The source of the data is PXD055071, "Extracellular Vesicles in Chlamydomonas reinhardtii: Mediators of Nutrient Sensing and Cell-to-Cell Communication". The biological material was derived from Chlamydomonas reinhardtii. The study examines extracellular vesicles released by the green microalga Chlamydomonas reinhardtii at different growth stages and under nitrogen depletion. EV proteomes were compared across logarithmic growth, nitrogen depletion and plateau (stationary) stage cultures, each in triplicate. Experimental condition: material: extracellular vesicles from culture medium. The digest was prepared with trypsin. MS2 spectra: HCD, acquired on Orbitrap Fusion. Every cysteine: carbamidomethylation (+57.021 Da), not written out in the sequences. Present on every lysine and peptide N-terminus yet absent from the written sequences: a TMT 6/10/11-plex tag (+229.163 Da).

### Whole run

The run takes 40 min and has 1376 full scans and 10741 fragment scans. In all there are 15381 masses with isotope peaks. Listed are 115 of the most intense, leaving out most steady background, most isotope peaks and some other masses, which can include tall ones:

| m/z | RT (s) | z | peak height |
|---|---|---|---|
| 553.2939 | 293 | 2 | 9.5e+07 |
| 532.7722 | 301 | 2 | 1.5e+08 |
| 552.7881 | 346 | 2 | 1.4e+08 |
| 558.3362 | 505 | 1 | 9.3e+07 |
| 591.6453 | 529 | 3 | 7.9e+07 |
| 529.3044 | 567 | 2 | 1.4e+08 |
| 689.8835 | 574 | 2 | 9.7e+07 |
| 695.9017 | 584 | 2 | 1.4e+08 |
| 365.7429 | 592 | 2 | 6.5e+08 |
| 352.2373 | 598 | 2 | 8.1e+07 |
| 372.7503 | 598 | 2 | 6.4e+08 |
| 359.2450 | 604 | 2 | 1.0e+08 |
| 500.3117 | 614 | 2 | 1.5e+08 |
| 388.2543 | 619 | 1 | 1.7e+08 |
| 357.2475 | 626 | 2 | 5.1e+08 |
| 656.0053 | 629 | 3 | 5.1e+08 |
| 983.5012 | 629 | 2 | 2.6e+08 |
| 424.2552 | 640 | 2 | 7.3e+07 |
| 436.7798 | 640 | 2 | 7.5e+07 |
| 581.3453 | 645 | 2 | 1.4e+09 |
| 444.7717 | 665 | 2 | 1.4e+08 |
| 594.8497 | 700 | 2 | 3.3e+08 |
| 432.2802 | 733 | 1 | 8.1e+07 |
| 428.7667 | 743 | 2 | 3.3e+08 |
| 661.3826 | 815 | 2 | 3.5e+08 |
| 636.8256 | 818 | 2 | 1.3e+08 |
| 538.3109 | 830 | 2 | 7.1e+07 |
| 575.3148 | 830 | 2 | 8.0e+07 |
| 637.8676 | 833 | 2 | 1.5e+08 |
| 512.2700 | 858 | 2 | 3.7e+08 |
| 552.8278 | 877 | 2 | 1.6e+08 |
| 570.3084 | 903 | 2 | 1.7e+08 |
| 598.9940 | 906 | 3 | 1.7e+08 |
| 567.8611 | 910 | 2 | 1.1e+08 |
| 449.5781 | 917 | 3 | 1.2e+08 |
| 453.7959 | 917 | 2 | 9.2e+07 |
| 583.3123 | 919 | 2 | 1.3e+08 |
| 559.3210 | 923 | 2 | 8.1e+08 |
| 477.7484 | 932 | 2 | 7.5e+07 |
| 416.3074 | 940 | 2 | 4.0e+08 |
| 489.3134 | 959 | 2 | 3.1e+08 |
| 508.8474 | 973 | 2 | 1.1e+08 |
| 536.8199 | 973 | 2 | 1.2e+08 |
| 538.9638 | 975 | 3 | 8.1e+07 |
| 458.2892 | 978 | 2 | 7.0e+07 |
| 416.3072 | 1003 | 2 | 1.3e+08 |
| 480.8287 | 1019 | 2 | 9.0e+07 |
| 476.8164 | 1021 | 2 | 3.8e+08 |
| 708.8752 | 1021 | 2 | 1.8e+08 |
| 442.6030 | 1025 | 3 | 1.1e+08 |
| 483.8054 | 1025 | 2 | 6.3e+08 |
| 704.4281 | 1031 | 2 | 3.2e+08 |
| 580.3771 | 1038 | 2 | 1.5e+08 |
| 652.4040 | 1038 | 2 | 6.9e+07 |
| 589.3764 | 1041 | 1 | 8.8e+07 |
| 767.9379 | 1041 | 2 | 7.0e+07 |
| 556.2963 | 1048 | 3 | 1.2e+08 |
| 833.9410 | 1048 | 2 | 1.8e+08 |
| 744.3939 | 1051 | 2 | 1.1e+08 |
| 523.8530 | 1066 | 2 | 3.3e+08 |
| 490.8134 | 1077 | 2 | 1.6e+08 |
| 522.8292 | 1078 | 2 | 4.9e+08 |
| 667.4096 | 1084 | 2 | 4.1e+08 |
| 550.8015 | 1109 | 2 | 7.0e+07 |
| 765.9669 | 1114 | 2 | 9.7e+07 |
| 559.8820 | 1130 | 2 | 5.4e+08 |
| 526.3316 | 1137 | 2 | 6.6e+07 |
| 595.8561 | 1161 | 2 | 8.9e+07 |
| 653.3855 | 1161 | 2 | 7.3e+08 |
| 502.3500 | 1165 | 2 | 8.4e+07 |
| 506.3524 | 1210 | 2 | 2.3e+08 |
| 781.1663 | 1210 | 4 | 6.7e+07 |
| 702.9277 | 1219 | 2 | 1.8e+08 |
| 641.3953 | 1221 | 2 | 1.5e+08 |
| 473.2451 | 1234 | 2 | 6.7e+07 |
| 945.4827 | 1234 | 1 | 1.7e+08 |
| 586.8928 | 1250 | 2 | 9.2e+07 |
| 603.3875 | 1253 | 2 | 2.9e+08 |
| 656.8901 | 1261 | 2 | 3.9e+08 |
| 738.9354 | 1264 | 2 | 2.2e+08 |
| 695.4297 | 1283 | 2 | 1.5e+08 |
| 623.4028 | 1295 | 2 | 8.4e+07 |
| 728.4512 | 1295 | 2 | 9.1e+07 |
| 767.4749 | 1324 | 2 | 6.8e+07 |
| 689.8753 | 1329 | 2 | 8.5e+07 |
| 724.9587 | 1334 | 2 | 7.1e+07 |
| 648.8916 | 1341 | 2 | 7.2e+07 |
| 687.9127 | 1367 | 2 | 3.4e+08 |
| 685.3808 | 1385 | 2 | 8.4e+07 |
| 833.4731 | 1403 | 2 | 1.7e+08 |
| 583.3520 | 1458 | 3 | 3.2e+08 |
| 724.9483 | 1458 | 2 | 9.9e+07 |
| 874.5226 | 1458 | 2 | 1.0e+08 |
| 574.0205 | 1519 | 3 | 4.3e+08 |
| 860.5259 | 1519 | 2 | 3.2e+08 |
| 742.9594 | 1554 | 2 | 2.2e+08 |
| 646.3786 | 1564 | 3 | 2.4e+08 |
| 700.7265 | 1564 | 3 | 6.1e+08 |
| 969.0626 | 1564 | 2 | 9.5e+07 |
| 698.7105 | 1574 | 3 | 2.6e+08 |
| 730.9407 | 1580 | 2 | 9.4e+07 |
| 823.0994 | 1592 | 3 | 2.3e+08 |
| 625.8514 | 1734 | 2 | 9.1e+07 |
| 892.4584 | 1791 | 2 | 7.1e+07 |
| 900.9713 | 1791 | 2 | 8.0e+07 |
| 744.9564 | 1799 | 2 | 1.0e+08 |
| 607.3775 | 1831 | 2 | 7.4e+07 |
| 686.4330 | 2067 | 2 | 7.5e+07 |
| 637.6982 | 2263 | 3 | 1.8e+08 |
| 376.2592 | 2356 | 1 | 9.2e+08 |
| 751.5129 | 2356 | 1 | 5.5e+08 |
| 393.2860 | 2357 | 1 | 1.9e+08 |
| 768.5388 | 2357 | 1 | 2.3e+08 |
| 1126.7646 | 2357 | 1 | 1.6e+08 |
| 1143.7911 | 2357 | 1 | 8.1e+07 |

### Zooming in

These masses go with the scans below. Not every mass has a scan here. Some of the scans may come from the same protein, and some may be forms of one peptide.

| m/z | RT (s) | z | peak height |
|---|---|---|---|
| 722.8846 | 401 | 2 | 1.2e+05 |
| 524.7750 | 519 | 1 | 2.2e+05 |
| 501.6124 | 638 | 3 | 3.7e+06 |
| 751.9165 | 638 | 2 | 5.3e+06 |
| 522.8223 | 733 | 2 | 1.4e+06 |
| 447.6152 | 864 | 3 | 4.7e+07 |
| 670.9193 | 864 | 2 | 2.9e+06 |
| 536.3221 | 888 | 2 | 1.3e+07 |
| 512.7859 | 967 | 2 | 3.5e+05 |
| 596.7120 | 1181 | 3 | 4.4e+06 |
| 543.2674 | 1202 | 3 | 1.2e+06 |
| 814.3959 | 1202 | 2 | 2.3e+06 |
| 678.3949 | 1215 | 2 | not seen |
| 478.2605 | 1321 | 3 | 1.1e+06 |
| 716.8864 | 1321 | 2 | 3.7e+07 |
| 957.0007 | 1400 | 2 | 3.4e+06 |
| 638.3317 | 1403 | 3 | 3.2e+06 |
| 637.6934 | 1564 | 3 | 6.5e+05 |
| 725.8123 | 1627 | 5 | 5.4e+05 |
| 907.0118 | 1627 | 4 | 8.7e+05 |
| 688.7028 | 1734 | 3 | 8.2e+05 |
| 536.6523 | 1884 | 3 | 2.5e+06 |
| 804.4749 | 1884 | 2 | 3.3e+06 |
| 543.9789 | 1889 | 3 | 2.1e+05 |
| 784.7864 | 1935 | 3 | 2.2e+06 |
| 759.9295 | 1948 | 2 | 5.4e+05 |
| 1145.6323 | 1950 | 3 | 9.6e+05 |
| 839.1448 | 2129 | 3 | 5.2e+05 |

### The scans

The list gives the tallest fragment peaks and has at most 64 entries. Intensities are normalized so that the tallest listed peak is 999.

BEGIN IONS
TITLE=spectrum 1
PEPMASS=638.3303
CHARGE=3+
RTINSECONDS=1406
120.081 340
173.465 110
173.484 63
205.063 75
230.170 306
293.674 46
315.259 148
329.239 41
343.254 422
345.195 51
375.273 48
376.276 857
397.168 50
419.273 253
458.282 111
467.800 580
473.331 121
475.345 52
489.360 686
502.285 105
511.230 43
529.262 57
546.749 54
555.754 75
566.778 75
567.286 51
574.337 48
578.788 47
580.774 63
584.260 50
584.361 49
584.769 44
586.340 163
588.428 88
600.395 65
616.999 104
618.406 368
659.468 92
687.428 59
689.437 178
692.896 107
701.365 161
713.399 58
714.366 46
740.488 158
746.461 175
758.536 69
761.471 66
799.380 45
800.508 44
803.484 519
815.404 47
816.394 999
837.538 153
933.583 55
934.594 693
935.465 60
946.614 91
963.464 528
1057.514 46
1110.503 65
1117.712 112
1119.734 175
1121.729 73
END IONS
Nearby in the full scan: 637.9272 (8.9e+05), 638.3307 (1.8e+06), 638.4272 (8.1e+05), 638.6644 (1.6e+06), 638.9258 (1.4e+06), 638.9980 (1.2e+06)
Putative IDs:
  DLQDDFM[Oxidation]GGAEIK 99%
Fragment matches:
ion	m/z
imm F	120.081
internal M[Oxidation]G	205.063
tag ion	230.170
b1	345.195
y1	376.276
b2	458.282
y2	489.360
b3	586.340
y3-H2O	600.395
parent-CH4SO³⁺	616.999
y3	618.406
y4	689.437
b4	701.365
y5	746.461
y6	803.484
b5	816.394
a6	935.465
b6	963.464
b7	1110.503

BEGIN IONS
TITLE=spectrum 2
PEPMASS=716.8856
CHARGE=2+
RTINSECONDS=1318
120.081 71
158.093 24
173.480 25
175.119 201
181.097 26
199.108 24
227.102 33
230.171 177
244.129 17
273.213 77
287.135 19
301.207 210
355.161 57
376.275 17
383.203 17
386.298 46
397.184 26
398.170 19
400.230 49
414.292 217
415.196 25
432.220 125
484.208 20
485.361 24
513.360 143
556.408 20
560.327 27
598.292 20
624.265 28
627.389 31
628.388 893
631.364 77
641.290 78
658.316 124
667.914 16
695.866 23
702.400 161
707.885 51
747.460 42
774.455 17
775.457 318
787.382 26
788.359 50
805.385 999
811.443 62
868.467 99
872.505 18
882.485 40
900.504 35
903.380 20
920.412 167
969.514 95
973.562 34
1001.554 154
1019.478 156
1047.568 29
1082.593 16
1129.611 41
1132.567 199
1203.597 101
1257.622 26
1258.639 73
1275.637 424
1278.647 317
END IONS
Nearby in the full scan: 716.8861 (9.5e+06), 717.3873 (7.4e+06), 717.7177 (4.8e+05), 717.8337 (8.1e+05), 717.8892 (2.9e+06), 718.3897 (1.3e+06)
Putative IDs:
  ALVDFPEQER 99%
Fragment matches:
ion	m/z
imm F	120.081
y1-NH3	158.093
y1	175.119
internal PE-CO	199.108
internal PE	227.102
tag ion	230.171
a1	273.213
y2-NH3	287.135
b1	301.207
internal PEQ	355.161
a2	386.298
b2	414.292
y3-NH3	415.196
y3	432.220
internal PEQE	484.208
a3	485.361
b3	513.360
b4	628.388
y5-NH3	641.290
y5	658.316
parent-H2O²⁺	707.885
a5	747.460
b5	775.457
y6-NH3	788.359
y6	805.385
b6	872.505
y7-NH3	903.380
y7	920.412
a7	973.562
b7	1001.554
y8	1019.478
b8	1129.611
y9	1132.567

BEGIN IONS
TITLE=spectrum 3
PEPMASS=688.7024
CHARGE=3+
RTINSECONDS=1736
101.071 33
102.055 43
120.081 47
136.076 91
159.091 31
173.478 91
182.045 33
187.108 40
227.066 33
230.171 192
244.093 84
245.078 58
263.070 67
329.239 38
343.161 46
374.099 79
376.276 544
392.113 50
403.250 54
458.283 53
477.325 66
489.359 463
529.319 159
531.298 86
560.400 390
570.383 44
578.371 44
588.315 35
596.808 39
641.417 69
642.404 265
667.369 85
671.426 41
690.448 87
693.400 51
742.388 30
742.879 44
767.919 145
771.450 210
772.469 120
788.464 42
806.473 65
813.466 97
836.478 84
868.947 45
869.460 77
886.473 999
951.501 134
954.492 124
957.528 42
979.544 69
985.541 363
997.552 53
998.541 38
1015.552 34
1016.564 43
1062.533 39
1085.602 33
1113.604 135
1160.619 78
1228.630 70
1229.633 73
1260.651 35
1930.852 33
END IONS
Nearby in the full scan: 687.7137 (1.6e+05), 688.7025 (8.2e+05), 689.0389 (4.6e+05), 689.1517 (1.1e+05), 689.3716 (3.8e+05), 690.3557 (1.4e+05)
Putative IDs:
  LDALEDVQDM[Oxidation]EALK 99%
Fragment matches:
ion	m/z
imm Q	101.071
imm E	102.055
internal ED-H2O	227.066
tag ion	230.171
internal QD	244.093
internal ED	245.078
internal DM[Oxidation]	263.070
internal DVQ	343.161
internal DM[Oxidation]E-H2O	374.099
y1	376.276
internal DM[Oxidation]E	392.113
b2	458.283
y2	489.359
b3	529.319
y3	560.400
b4	642.404
parent-CH4SO³⁺	667.369
y4-H2O	671.426
b5	771.450
y5	836.478
b6	886.473
y6	951.501
b7	985.541
y7-NH3	1062.533
a8	1085.602
b8	1113.604
y8-H2O	1160.619
b9	1228.630
b9 iso1	1229.633

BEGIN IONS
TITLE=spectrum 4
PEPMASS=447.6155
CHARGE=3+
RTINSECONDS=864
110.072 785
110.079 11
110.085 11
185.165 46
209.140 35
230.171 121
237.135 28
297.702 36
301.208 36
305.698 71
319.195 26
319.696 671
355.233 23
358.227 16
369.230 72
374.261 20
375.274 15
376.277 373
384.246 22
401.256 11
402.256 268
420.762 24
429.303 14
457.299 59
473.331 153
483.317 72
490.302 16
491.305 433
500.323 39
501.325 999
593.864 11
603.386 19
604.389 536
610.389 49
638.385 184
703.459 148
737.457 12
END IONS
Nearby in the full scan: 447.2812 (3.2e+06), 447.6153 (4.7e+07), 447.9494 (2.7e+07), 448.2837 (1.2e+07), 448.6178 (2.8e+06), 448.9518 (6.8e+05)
Putative IDs:
  ATVHVIDK 99%
Fragment matches:
ion	m/z
imm H	110.072
internal VH-CO	209.140
tag ion	230.171
internal VH	237.135
b1	301.208
b4²⁺	319.696
b5²⁺	369.230
a2	374.261
y1	376.277
b2-H2O	384.246
b2	402.256
y5²⁺	420.762
a3	473.331
b3-H2O	483.317
y2	491.305
b3	501.325
y3	604.389
a4	610.389
b4	638.385
y4	703.459
b5	737.457

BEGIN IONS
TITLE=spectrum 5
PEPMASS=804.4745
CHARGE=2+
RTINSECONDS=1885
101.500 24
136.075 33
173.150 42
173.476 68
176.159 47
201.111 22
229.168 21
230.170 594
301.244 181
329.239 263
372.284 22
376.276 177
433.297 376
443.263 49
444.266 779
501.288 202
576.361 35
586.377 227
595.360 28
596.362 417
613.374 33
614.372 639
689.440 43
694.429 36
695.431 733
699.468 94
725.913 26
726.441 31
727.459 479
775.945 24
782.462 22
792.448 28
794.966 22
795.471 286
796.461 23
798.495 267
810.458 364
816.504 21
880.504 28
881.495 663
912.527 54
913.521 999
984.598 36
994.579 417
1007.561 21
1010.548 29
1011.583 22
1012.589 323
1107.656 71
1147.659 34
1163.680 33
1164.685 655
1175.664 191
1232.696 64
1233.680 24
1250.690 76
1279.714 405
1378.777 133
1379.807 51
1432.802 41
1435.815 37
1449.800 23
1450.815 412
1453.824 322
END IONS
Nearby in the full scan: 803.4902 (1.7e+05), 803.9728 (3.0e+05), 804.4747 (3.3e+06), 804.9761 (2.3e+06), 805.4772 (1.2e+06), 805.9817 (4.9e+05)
Putative IDs:
  VDGLIADVYGK 99%
Fragment matches:
ion	m/z
imm Y	136.075
tag ion	230.170
a1	301.244
b1	329.239
y1	376.276
y2	433.297
b2	444.266
b3	501.288
a4	586.377
y3	596.362
b4	614.372
y4	695.431
b5	727.459
y5-H2O	792.448
parent-H2O²⁺	795.471
b6	798.495
y5	810.458
y6	881.495
b7	913.521
a8	984.598
y7	994.579
b8	1012.589
y8	1107.656
y9-NH3	1147.659
y9	1164.685
b9	1175.664
y10	1279.714

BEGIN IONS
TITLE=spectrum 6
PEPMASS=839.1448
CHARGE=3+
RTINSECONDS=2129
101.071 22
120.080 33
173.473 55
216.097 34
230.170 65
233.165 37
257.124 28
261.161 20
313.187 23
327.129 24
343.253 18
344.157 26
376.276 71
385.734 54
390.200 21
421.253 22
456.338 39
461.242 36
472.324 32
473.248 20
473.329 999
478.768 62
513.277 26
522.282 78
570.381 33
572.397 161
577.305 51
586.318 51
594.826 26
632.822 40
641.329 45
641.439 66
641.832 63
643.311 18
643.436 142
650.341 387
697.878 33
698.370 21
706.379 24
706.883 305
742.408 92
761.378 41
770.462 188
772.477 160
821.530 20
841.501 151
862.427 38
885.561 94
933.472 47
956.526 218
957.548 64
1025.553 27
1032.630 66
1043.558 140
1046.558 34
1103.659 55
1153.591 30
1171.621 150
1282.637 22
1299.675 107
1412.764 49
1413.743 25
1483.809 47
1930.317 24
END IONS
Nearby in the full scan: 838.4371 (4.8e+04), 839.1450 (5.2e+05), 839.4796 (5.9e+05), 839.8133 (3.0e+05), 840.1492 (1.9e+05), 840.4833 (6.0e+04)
Putative IDs:
  LLNAEADSQQLAFLEAVPK 99%
Fragment matches:
ion	m/z
imm Q	101.071
imm F	120.080
internal SQ	216.097
tag ion	230.170
internal FL-CO	233.165
internal QQ	257.124
internal FL	261.161
internal QLA	313.187
b1	343.253
internal SQQ	344.157
y1	376.276
internal FLE	390.200
b2	456.338
internal AFLE	461.242
y2	473.329
b3	570.381
y3	572.397
y4	643.436
b5	770.462
y5	772.477
b6	841.501
y6	885.561
b7	956.526
b8-H2O	1025.553
y7	1032.630
b8	1043.558
y8	1103.659
b9	1171.621
b10-NH3	1282.637
b10	1299.675
b11	1412.764
b12	1483.809

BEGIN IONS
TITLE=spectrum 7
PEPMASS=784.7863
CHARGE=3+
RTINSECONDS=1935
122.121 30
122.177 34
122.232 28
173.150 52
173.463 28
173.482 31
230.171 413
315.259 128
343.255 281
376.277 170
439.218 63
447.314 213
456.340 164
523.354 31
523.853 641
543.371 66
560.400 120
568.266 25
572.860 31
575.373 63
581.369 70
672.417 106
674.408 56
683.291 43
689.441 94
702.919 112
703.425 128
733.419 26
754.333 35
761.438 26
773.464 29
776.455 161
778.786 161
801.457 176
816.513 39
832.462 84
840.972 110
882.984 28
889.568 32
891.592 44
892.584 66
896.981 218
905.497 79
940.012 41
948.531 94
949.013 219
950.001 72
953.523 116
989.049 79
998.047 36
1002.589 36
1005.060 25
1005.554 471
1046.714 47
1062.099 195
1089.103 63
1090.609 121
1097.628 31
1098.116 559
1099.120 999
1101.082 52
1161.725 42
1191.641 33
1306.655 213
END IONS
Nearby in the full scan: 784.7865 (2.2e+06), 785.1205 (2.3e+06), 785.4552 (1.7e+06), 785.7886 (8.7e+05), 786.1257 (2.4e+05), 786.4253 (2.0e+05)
Putative IDs:
  ILSEEFGWDKEIAK 99%
Fragment matches:
ion	m/z
tag ion	230.171
a1	315.259
b1	343.255
y1	376.277
y2	447.314
b2	456.340
y5²⁺	523.853
b3	543.371
y3	560.400
y6-NH3²⁺	572.860
y6²⁺	581.369
b4	672.417
y7²⁺	674.408
y4	689.441
y8²⁺	702.919
y8²⁺ iso1	703.425
a5	773.464
y9²⁺	776.455
parent-H2O³⁺	778.786
b5	801.457
b10²⁺	832.462
y10²⁺	840.972
b11²⁺	896.981
y11²⁺	905.497
y12-H2O²⁺	940.012
b6	948.531
y12²⁺	949.013
b12²⁺	953.523
b13²⁺	989.049
b7	1005.554
y6	1161.725
b8	1191.641
b9	1306.655

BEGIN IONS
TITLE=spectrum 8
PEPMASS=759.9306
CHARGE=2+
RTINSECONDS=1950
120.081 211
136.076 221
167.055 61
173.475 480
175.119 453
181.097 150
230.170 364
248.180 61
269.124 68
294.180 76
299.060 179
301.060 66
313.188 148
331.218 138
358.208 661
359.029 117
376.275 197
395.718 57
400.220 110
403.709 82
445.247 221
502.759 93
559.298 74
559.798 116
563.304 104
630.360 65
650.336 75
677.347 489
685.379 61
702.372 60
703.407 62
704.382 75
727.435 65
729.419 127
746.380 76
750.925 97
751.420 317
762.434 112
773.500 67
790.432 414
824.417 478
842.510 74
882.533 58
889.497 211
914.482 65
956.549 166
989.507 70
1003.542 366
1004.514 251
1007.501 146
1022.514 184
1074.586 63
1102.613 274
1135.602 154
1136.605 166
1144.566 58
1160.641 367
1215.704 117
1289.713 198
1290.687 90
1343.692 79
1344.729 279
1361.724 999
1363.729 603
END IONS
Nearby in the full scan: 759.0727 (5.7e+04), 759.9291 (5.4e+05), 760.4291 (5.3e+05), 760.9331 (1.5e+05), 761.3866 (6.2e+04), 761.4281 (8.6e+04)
Putative IDs:
  EGFNIVNVLER 99%
Fragment matches:
ion	m/z
imm F	120.081
y1	175.119
tag ion	230.170
internal VNV	313.188
a1	331.218
y3-NH3	400.220
b3	563.304
y5	630.360
b4	677.347
y6	729.419
parent-H2O²⁺	750.925
parent-NH3²⁺	751.420
a5	762.434
b5	790.432
y7	842.510
b6	889.497
y8	956.549
b7	1003.542
b8	1102.613
y10	1160.641
b9	1215.704
b10	1344.729

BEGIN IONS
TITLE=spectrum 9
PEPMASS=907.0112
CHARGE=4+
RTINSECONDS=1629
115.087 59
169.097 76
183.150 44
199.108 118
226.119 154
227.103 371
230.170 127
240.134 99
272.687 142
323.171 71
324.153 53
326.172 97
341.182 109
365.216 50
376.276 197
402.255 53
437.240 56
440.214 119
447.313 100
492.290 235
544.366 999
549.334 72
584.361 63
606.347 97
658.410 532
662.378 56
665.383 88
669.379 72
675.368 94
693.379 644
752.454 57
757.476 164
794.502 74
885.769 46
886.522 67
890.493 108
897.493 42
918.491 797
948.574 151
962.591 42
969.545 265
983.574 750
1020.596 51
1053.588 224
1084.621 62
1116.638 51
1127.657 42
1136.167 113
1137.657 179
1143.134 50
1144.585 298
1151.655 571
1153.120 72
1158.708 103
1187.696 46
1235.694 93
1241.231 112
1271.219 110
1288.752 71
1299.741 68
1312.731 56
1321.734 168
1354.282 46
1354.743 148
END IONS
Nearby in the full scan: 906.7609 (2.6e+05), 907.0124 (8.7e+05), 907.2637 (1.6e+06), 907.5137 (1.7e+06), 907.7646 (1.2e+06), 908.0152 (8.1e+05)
Putative IDs:
  TAFGSPQPEPLPEKPAPVPAATPEVNPAK 99%
Fragment matches:
ion	m/z
internal PA	169.097
internal TP	199.108
internal PQ	226.119
internal PE	227.103
tag ion	230.170
internal PAA	240.134
y3²⁺	272.687
internal PQP	323.171
internal PEP	324.153
internal PEV	326.172
internal PAAT	341.182
internal PAPV	365.216
y1	376.276
b2	402.255
internal PEPL	437.240
internal PEVN	440.214
y2	447.313
y7²⁺	492.290
y3	544.366
internal PEK	584.361
b4	606.347
y4	658.410
y11²⁺	662.378
a5	665.383
b5-H2O	675.368
b5	693.379
internal PEKPA	752.454
y5	757.476
internal PLPEK	794.502
y6	886.522
a7	890.493
b7	918.491
b14²⁺	969.545
y7	983.574
b16²⁺	1053.588
y8	1084.621
y18-NH3²⁺	1127.657
y18²⁺	1136.167
y9-H2O	1137.657
b18-NH3²⁺	1143.134
b9	1144.585
b18²⁺	1151.655
b20²⁺	1235.694
y20²⁺	1241.231
b21²⁺	1271.219
b22-H2O²⁺	1312.731
b22²⁺	1321.734
y22²⁺	1354.282

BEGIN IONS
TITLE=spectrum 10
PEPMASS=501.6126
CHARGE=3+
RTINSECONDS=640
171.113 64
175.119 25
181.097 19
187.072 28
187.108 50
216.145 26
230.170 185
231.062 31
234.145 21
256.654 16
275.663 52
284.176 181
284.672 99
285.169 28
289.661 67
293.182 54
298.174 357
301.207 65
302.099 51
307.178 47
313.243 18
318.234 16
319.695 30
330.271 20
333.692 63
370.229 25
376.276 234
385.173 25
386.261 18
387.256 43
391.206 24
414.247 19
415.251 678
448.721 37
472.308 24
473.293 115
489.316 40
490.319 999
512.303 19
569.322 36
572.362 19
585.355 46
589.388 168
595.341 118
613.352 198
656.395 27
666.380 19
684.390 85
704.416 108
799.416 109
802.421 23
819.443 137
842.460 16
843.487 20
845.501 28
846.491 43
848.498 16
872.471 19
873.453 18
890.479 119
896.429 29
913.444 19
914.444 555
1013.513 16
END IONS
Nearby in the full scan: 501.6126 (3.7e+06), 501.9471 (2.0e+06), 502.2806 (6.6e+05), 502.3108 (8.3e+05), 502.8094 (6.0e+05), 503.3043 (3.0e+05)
Putative IDs:
  ANPTADDVNK 99%
Fragment matches:
ion	m/z
internal AD	187.072
tag ion	230.170
internal DD	231.062
b1	301.207
internal ADD	302.099
y1	376.276
internal PTAD	385.173
a2	387.256
b2	415.251
y2-H2O	472.308
y2-NH3	473.293
y2	490.319
b3	512.303
y3-NH3	572.362
a4	585.355
y3	589.388
b4-H2O	595.341
b4	613.352
a5	656.395
b5-H2O	666.380
b5	684.390
y4	704.416
b6	799.416
y5-NH3	802.421
y5	819.443
y6-H2O	872.471
y6-NH3	873.453
y6	890.479
b7-H2O	896.429
b7	914.444
b8	1013.513

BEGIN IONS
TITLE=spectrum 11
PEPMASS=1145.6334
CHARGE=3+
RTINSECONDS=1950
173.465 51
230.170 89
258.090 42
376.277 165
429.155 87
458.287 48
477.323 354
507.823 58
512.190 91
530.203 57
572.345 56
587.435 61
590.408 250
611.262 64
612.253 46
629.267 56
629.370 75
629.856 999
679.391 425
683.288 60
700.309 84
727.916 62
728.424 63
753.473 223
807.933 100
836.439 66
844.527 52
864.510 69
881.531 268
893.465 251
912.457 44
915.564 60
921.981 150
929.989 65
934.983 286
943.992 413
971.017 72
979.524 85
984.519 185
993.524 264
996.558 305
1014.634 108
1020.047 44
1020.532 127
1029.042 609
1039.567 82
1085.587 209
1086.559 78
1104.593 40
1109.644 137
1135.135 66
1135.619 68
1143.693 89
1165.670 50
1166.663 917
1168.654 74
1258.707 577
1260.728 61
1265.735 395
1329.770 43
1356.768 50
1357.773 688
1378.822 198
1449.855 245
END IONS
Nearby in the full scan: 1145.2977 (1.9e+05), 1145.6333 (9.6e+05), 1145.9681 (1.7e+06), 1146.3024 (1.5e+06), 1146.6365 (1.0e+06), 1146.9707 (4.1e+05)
Putative IDs:
  KQEAVEDVPCGNTVALVGLDQYITK 99%
Fragment matches:
ion	m/z
tag ion	230.170
internal PC	258.090
y1	376.277
internal PCGN	429.155
b4²⁺	458.287
y2	477.323
b5²⁺	507.823
internal PCGNT	530.203
b6²⁺	572.345
b1	587.435
y3	590.408
b7²⁺	629.856
b8²⁺	679.391
b9²⁺	727.916
b9²⁺ iso1	728.424
y4	753.473
b10²⁺	807.933
b11²⁺	836.439
b3	844.527
y5-NH3	864.510
y5	881.531
b12²⁺	893.465
b4	915.564
b13-H2O²⁺	934.983
b13²⁺	943.992
y6-NH3	979.524
b14-H2O²⁺	984.519
b14²⁺	993.524
y6	996.558
b5	1014.634
b15-H2O²⁺	1020.047
b15-NH3²⁺	1020.532
b15²⁺	1029.042
y17²⁺	1039.567
b16²⁺	1085.587
y7	1109.644
b6	1143.693
y8	1166.663
b7	1258.707
y9	1265.735
b8	1357.773
y10	1378.822
y11	1449.855

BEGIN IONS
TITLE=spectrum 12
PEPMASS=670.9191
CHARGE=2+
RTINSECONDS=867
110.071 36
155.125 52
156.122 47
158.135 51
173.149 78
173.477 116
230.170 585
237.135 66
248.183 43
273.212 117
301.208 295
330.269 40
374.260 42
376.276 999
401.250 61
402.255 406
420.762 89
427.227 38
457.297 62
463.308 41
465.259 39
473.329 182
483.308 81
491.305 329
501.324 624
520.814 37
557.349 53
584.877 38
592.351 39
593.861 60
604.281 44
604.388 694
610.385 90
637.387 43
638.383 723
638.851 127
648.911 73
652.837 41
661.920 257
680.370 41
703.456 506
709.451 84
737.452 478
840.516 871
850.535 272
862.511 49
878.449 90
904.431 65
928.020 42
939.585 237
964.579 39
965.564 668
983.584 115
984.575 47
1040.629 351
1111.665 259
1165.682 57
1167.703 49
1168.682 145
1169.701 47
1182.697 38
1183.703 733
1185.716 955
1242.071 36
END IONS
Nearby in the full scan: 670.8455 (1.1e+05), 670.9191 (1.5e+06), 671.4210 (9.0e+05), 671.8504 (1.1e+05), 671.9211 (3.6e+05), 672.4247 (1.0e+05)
Same neutral mass as scan 4, at another charge and at about the same time. The peaks in common include that scan's b3, b4, b5, y1, y2, y3, y4 and y5²⁺.
Putative IDs:
  ATVHVIDK 99%
Fragment matches:
ion	m/z
imm H	110.071
tag ion	230.170
internal VH	237.135
a1	273.212
b1	301.208
a2	374.260
y1	376.276
b2	402.255
y5²⁺	420.762
a3	473.329
b3-H2O	483.308
y2	491.305
b3	501.324
y7²⁺	520.814
y3	604.388
a4	610.385
b4	638.383
parent-H2O²⁺	661.920
y4	703.456
a5	709.451
b5	737.452
y5	840.516
b6	850.535
y6	939.585
b7	965.564
y7	1040.629

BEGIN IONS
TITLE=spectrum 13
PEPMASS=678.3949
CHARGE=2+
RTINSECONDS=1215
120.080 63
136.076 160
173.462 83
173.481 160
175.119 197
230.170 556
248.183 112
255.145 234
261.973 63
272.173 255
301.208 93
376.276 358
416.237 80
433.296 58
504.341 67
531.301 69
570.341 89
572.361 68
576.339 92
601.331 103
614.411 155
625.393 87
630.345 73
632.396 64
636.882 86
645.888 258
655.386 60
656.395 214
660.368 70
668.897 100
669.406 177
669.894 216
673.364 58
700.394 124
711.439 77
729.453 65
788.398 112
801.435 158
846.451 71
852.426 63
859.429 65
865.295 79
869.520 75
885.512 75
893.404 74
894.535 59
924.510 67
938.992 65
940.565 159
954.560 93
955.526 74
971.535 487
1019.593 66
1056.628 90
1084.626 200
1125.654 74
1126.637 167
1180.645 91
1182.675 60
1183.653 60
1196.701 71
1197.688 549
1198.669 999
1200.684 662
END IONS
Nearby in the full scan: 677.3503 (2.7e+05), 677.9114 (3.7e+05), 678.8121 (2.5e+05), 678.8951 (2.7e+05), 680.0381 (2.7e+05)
Putative IDs:
  GEANVTLGIPR 99%
Fragment matches:
ion	m/z
y1	175.119
tag ion	230.170
y2-NH3	255.145
y2	272.173
b2	416.237
parent-H2O²⁺	669.406
parent-NH3²⁺	669.894
b5	700.394
b6	801.435
y8	869.520
y9	940.565
b8	971.535
a9	1056.628
b9	1084.626

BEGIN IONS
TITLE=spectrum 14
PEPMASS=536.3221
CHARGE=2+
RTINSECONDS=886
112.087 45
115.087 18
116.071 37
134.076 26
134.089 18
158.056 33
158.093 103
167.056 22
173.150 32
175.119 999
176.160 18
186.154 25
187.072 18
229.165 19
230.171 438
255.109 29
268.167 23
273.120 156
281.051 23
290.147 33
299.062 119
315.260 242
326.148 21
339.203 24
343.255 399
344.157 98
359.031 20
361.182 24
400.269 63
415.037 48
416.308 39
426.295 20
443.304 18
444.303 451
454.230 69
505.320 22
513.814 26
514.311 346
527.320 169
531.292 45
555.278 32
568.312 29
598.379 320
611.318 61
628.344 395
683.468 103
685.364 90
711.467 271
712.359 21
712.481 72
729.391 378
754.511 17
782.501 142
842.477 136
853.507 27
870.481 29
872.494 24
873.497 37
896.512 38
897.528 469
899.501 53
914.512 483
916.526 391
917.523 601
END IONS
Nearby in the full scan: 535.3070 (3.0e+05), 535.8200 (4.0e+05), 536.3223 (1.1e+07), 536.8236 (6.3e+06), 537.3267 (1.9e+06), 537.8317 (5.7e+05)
Putative IDs:
  ITPGLADR 99%
Fragment matches:
ion	m/z
imm R-NH3	112.087
y1-NH3	158.093
y1	175.119
internal AD	187.072
tag ion	230.171
internal PGL	268.167
y2-NH3	273.120
y2	290.147
a1	315.260
internal PGLA	339.203
b1	343.255
y3-NH3	344.157
y3	361.182
a2	416.308
b2-H2O	426.295
b2	444.303
internal PGLAD	454.230
parent-H2O²⁺	527.320
y5	531.292
b4	598.379
y6-NH3	611.318
y6	628.344
a5	683.468
b5	711.467
y7-NH3	712.359
y7	729.391
b6	782.501
b7	897.528

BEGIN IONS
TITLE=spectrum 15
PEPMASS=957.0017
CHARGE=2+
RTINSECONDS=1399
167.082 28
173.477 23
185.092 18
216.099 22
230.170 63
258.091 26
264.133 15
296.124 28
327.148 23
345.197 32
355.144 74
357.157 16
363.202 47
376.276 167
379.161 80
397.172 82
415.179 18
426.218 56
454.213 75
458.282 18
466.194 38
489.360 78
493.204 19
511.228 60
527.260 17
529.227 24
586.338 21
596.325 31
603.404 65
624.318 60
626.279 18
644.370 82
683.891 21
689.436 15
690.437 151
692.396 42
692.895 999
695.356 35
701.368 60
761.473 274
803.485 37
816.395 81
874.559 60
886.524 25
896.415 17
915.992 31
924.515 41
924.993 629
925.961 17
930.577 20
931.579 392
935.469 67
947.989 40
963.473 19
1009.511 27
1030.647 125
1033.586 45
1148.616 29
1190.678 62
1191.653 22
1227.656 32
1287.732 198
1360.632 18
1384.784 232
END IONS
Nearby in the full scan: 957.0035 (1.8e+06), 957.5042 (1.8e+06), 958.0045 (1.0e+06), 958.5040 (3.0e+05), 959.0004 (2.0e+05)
Same neutral mass as scan 1, in a different charge state and at about the same time. The peaks in common include that scan's b2, b3, b4, b5, y1, y2, y4 and y6.
Putative IDs:
  DLQDDFM[Oxidation]GGAEIK 85%
Fragment matches:
ion	m/z
tag ion	230.170
b1	345.197
y1	376.276
b2	458.282
y2	489.360
b3	586.338
y4	689.436
b4	701.368
y6	803.485
b5	816.395
y7-CH4SO	886.524
parent-CH4SO²⁺	924.993
parent-H2O²⁺	947.989
y8-CH4SO	1033.586
y9-CH4SO	1148.616
b11-CH4SO	1360.632

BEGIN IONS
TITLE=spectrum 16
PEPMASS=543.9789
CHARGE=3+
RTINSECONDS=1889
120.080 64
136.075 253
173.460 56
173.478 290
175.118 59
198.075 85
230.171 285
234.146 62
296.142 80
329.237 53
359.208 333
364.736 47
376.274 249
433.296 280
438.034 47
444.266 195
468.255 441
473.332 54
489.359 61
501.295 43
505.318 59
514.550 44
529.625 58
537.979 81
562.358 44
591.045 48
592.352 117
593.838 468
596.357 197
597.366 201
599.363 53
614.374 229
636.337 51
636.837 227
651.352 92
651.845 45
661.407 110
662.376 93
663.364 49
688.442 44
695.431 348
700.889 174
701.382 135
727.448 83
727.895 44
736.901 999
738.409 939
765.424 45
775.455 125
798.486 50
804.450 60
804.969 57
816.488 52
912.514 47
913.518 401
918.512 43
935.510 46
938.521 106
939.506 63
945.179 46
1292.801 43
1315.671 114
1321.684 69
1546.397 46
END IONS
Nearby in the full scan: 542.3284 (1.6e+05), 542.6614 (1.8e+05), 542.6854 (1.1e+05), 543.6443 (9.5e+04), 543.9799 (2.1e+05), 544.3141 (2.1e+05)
Compared with scan 5, this peptide measures about 21.98 Da heavier. Shared peaks include that scan's b3, b4, b5, b6, y1, y2, y3 and y4. Shifted by that mass: scan 5's b7 to 935.510.
Putative IDs:
  VDGLIADVYGK with a sodium ion in place of a proton (+21.982 Da) (unlocalised) 90%
Fragment matches:
ion	m/z
imm Y	136.075
tag ion	230.171
b1	329.237
y1	376.274
y2	433.296
b2	444.266
b3	501.295
parent-H2O³⁺	537.979
y9²⁺	593.838
y3	596.357
b4	614.374
y10²⁺	651.352
y4	695.431
b5	727.448
b6	798.486
b7	935.510

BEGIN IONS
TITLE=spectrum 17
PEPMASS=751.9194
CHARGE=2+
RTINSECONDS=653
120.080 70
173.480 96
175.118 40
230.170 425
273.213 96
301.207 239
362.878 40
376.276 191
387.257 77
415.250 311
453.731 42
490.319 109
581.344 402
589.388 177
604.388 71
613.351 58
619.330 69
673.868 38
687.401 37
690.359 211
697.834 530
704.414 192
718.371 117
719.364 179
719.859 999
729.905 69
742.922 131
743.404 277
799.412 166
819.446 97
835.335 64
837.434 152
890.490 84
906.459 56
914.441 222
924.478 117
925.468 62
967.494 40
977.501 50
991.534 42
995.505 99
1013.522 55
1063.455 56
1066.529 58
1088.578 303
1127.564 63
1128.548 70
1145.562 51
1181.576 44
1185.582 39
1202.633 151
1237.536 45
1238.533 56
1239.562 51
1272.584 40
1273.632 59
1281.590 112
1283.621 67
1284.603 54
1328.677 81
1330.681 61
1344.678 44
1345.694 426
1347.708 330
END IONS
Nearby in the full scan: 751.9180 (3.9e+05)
The same neutral mass as scan 10, at another charge and at about the same time. The peaks in common include that scan's b6, b7, b8, y1, y2, y3, y4 and y5.
Putative IDs:
  ANPTADDVNK 90%
Fragment matches:
ion	m/z
tag ion	230.170
a1	273.213
b1	301.207
y1	376.276
a2	387.257
b2	415.250
y2	490.319
y3	589.388
b4	613.351
y4	704.414
parent-NH3²⁺	743.404
b6	799.412
y5	819.446
b7	914.441
y7	991.534
b8-H2O	995.505
b8	1013.522
y8	1088.578
b9	1127.564
y9	1202.633

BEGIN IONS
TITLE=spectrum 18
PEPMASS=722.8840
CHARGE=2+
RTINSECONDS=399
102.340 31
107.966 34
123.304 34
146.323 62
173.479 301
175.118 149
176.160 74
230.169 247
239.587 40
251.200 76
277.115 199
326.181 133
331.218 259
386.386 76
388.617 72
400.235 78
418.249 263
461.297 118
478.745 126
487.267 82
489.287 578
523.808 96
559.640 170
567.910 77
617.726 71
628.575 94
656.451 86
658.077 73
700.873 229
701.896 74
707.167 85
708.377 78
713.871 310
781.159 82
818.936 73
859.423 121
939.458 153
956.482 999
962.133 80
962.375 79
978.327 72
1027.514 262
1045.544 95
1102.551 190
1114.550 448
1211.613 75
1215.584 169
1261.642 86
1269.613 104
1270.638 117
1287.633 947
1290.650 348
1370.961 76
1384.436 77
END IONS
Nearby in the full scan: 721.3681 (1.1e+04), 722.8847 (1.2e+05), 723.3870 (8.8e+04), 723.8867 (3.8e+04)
Putative IDs:
  TSAPPSTSSGPAR 98%
Fragment matches:
ion	m/z
y1	175.118
tag ion	230.169
y3-NH3	326.181
b1	331.218
y4	400.235
b2	418.249
a3	461.297
y10²⁺	478.745
y5	487.267
b3	489.287
parent-H2O²⁺	713.871
y9	859.423
y10-NH3	939.458
y10	956.482
y11	1027.514
b9	1045.544
b10	1102.551
y12	1114.550
b12	1270.638

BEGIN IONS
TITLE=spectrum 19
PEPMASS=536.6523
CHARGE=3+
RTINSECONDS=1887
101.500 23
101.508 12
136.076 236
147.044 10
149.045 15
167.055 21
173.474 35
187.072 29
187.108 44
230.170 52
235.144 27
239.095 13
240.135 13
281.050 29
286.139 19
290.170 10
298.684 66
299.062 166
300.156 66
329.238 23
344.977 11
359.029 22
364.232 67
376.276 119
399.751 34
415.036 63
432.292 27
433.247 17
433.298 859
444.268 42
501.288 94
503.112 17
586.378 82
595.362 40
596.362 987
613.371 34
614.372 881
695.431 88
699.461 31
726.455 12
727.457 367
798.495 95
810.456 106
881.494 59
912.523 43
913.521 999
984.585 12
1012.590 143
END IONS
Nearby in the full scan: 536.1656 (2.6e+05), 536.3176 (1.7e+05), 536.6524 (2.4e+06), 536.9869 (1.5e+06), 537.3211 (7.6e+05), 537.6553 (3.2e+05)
The same neutral mass as scan 5, at another charge and at about the same time. Shared peaks include scan 5's b7, b8, y1, y2, y3, y4, y5 and y6.
Putative IDs:
  VDGLIADVYGK 99%
Fragment matches:
ion	m/z
imm Y	136.076
internal AD	187.072
tag ion	230.170
internal DGL	286.139
y3-NH3²⁺	290.170
y3²⁺	298.684
internal IAD	300.156
b1	329.238
y1	376.276
y2	433.298
b2	444.268
b3	501.288
a4	586.378
y3	596.362
b4	614.372
y4	695.431
a5	699.461
b5	727.457
b6	798.495
y5	810.456
y6	881.494
b7	913.521
b8	1012.590

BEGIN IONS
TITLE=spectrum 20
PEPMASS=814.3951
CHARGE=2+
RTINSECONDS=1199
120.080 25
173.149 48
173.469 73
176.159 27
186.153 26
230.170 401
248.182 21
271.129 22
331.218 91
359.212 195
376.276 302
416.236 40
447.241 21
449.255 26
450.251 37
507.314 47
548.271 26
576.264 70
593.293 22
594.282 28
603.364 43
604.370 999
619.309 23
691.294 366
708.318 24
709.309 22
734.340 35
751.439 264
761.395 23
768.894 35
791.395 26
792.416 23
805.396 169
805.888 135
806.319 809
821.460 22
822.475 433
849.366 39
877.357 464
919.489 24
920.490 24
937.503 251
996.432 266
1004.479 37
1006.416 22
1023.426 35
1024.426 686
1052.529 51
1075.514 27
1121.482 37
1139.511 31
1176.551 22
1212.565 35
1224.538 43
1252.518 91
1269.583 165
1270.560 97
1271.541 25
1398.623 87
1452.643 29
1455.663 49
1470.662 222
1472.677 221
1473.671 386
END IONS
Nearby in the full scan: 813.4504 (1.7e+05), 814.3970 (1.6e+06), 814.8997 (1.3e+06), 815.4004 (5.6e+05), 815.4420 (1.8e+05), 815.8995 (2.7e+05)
Putative IDs:
  EGCDDAFPMK 99%
Fragment matches:
ion	m/z
imm F	120.080
tag ion	230.170
a1	331.218
b1	359.212
y1	376.276
b2	416.236
y2	507.314
a3	548.271
b3	576.264
y3	604.370
b4	691.294
y4	751.439
parent-H2O²⁺	805.396
parent-NH3²⁺	805.888
b5	806.319
y5	822.475
a6	849.366
b6	877.357
y6-H2O	919.489
y6-H2O iso1	920.490
y6	937.503
a7	996.432
b7-H2O	1006.416
b7	1024.426
y7	1052.529
b8	1121.482
y8	1212.565
b9	1252.518
y9	1269.583

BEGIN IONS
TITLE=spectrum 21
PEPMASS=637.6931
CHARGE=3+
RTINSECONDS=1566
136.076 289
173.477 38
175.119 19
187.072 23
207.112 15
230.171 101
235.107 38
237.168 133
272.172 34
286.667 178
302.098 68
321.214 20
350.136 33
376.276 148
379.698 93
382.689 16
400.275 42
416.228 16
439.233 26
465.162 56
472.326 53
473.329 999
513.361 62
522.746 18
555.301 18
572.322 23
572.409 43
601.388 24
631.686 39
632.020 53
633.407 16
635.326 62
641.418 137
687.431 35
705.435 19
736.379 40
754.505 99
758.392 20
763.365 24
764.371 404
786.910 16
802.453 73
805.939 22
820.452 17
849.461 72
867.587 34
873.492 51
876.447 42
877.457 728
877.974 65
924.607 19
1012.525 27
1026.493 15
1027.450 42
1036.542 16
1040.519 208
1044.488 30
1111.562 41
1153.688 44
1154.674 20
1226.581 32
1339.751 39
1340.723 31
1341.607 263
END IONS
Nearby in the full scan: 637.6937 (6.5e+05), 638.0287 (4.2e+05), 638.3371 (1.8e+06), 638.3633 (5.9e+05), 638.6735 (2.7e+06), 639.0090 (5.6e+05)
Putative IDs:
  AVLQLLGNDADGSRPR 99%
Fragment matches:
ion	m/z
y1	175.119
tag ion	230.171
y2	272.172
y5²⁺	286.667
y7²⁺	379.698
b2	400.275
b3	513.361
y10²⁺	522.746
y5-NH3	555.301
y5	572.322
parent-H2O³⁺	631.686
parent-NH3³⁺	632.020
b4	641.418
b5	754.505
y7	758.392
y15²⁺	805.939
b14²⁺	820.452
b6	867.587
b7	924.607
y10-NH3	1027.450
y10	1044.488
b9	1153.688
b11	1339.751

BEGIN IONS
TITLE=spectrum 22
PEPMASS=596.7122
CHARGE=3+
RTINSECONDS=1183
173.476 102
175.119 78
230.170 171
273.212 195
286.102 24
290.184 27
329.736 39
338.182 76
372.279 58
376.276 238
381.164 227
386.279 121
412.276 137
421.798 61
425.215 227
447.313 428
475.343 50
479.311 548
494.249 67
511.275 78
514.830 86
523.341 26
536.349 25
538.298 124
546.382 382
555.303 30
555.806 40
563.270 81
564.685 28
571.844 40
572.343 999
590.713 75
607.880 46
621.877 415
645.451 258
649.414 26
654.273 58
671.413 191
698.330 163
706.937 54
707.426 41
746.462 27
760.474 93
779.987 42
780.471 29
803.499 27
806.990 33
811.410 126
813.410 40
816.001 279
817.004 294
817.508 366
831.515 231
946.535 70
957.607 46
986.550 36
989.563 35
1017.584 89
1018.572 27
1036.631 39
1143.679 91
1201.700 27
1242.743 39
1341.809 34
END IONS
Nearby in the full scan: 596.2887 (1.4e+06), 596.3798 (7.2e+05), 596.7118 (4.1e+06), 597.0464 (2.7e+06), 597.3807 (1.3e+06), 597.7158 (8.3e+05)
Putative IDs:
  KALADADVVAK 99%
Fragment matches:
ion	m/z
tag ion	230.170
b2²⁺	329.736
y1	376.276
b3²⁺	386.279
b4²⁺	421.798
y2	447.313
b5²⁺	479.311
b6²⁺	514.830
y3	546.382
b7²⁺	572.343
parent-H2O³⁺	590.713
b8²⁺	621.877
y4	645.451
b9²⁺	671.413
b10²⁺	706.937
y5	760.474
y6	831.515
y7	946.535
b5	957.607
y8	1017.584
b7	1143.679
y10	1201.700
b8	1242.743
b9	1341.809

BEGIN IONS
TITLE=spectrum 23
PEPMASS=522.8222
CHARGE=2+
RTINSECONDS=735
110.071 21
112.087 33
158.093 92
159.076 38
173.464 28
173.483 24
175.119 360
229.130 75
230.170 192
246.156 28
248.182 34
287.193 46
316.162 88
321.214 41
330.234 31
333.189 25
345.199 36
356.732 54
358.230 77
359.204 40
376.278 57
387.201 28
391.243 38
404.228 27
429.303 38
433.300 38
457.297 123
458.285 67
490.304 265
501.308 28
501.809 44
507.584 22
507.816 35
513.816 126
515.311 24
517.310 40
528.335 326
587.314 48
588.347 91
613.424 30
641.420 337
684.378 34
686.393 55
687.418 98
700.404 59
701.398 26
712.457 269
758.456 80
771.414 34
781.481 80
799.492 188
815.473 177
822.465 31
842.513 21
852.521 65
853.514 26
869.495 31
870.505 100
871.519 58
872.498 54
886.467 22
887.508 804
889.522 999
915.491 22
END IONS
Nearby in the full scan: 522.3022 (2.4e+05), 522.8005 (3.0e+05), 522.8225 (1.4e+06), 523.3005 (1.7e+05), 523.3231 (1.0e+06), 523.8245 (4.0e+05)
Putative IDs:
  GAVALASAR 99%
Fragment matches:
ion	m/z
imm R-NH3	112.087
y1-NH3	158.093
internal AS	159.076
y1	175.119
y2-NH3	229.130
tag ion	230.170
y2	246.156
b1	287.193
y3-NH3	316.162
a2	330.234
y3	333.189
b2	358.230
y4-NH3	387.201
y4	404.228
a3	429.303
b3	457.297
parent-H2O²⁺	513.816
y5	517.310
b4	528.335
y6	588.347
a5	613.424
b5	641.420
y7	687.418
b6	712.457
y8	758.456
b7-H2O	781.481
b7	799.492
b8-H2O	852.521

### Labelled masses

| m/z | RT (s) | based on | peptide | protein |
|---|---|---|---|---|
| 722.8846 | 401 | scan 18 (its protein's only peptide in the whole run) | TSAPPSTSSGPAR | ABC transporter domain-containing protein (A8JCJ9) (rests on one peptide) |
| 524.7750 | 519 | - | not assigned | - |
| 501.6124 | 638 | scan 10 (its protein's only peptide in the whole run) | ANPTADDVNK | Uncharacterized protein (A8J0R4) (rests on one peptide) |
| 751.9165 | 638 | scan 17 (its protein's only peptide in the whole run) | ANPTADDVNK | Uncharacterized protein (A8J0R4) (rests on one peptide) |
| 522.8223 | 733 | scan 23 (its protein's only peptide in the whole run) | GAVALASAR | Uncharacterized protein (A0A2K3CUK2) (rests on one peptide) |
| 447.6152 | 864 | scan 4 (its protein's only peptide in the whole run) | ATVHVIDK | FAS1 domain-containing protein (A0A2K3D1W1) (rests on one peptide) |
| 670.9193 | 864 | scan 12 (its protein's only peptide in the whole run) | ATVHVIDK | FAS1 domain-containing protein (A0A2K3D1W1) (rests on one peptide) |
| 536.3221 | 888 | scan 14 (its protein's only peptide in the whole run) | ITPGLADR | Uncharacterized protein (A0A2K3E3X9) (rests on one peptide) |
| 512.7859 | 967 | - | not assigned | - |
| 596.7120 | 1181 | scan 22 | KALADADVVAK | Large ribosomal subunit protein eL14 domain-containing protein (A8IQE3) |
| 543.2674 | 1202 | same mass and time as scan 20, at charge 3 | EGCDDAFPMK | Elongation factor Tu, chloroplastic (A8JHX9) |
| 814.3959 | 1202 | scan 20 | EGCDDAFPMK | Elongation factor Tu, chloroplastic (A8JHX9) |
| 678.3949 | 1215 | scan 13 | GEANVTLGIPR | DNA-directed RNA polymerase subunit (A0A2K3D4R2) |
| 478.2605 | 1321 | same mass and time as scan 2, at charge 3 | ALVDFPEQER | Large ribosomal subunit protein eL14 domain-containing protein (A8IQE3) |
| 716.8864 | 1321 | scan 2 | ALVDFPEQER | Large ribosomal subunit protein eL14 domain-containing protein (A8IQE3) |
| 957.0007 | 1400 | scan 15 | DLQDDFM[Oxidation]GGAEIK | Elongation factor Tu, chloroplastic (A8JHX9) |
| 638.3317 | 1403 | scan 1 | DLQDDFM[Oxidation]GGAEIK | Elongation factor Tu, chloroplastic (A8JHX9) |
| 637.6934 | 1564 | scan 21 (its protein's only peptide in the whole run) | AVLQLLGNDADGSRPR | Uncharacterized protein (A0A2K3CYQ1) (rests on one peptide) |
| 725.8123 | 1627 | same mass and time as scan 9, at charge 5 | TAFGSPQPEPLPEKPAPVPAATPEVNPAK | Reticulon-like protein (A8JAH1) |
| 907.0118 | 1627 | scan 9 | TAFGSPQPEPLPEKPAPVPAATPEVNPAK | Reticulon-like protein (A8JAH1) |
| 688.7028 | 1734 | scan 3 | LDALEDVQDM[Oxidation]EALK | Uncharacterized protein (A0A2K3E0P6) |
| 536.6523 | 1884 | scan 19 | VDGLIADVYGK | Reticulon-like protein (A8JAH1) |
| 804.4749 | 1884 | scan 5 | VDGLIADVYGK | Reticulon-like protein (A8JAH1) |
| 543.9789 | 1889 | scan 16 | VDGLIADVYGK plus a sodium ion in place of a proton (+21.982 Da), site not determined | Reticulon-like protein (A8JAH1) |
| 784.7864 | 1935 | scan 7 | ILSEEFGWDKEIAK | Elongation factor Tu, chloroplastic (A8JHX9) |
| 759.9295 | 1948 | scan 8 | EGFNIVNVLER | DNA-directed RNA polymerase subunit (A0A2K3D4R2) |
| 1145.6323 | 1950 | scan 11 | KQEAVEDVPCGNTVALVGLDQYITK | Elongation factor Tu, chloroplastic (A8JHX9) |
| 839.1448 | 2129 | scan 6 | LLNAEADSQQLAFLEAVPK | Uncharacterized protein (A0A2K3E0P6) |

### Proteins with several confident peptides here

- Scans 1, 7, 11, 15 and 20: 4 peptides of Elongation factor Tu, chloroplastic (CHLRE_12g516200v5, A8JHX9). These scans cover residues 441-465, 472-481, 546-558 and 621-634 of its 845 residues.
- Scans 2 and 22: 2 peptides of Large ribosomal subunit protein eL14 domain-containing protein (CHLRE_17g701200v5, A8IQE3). These scans cover residues 36-45 and 73-83 of its 137 residues.
- Scans 3 and 6: 2 peptides of Uncharacterized protein (CHLRE_02g084150v5, A0A2K3E0P6). These scans cover residues 546-564 and 2754-2767 of its 3306 residues.
- Scans 5, 9, 16 and 19: 2 peptides of Reticulon-like protein (CHLRE_16g689087v5, A8JAH1). These scans cover residues 39-67 and 246-256 of its 353 residues.
- Scans 8 and 13: 2 peptides of DNA-directed RNA polymerase subunit (CHLRE_12g529600v5, A0A2K3D4R2). These scans cover residues 253-263 and 1441-1451 of its 1909 residues.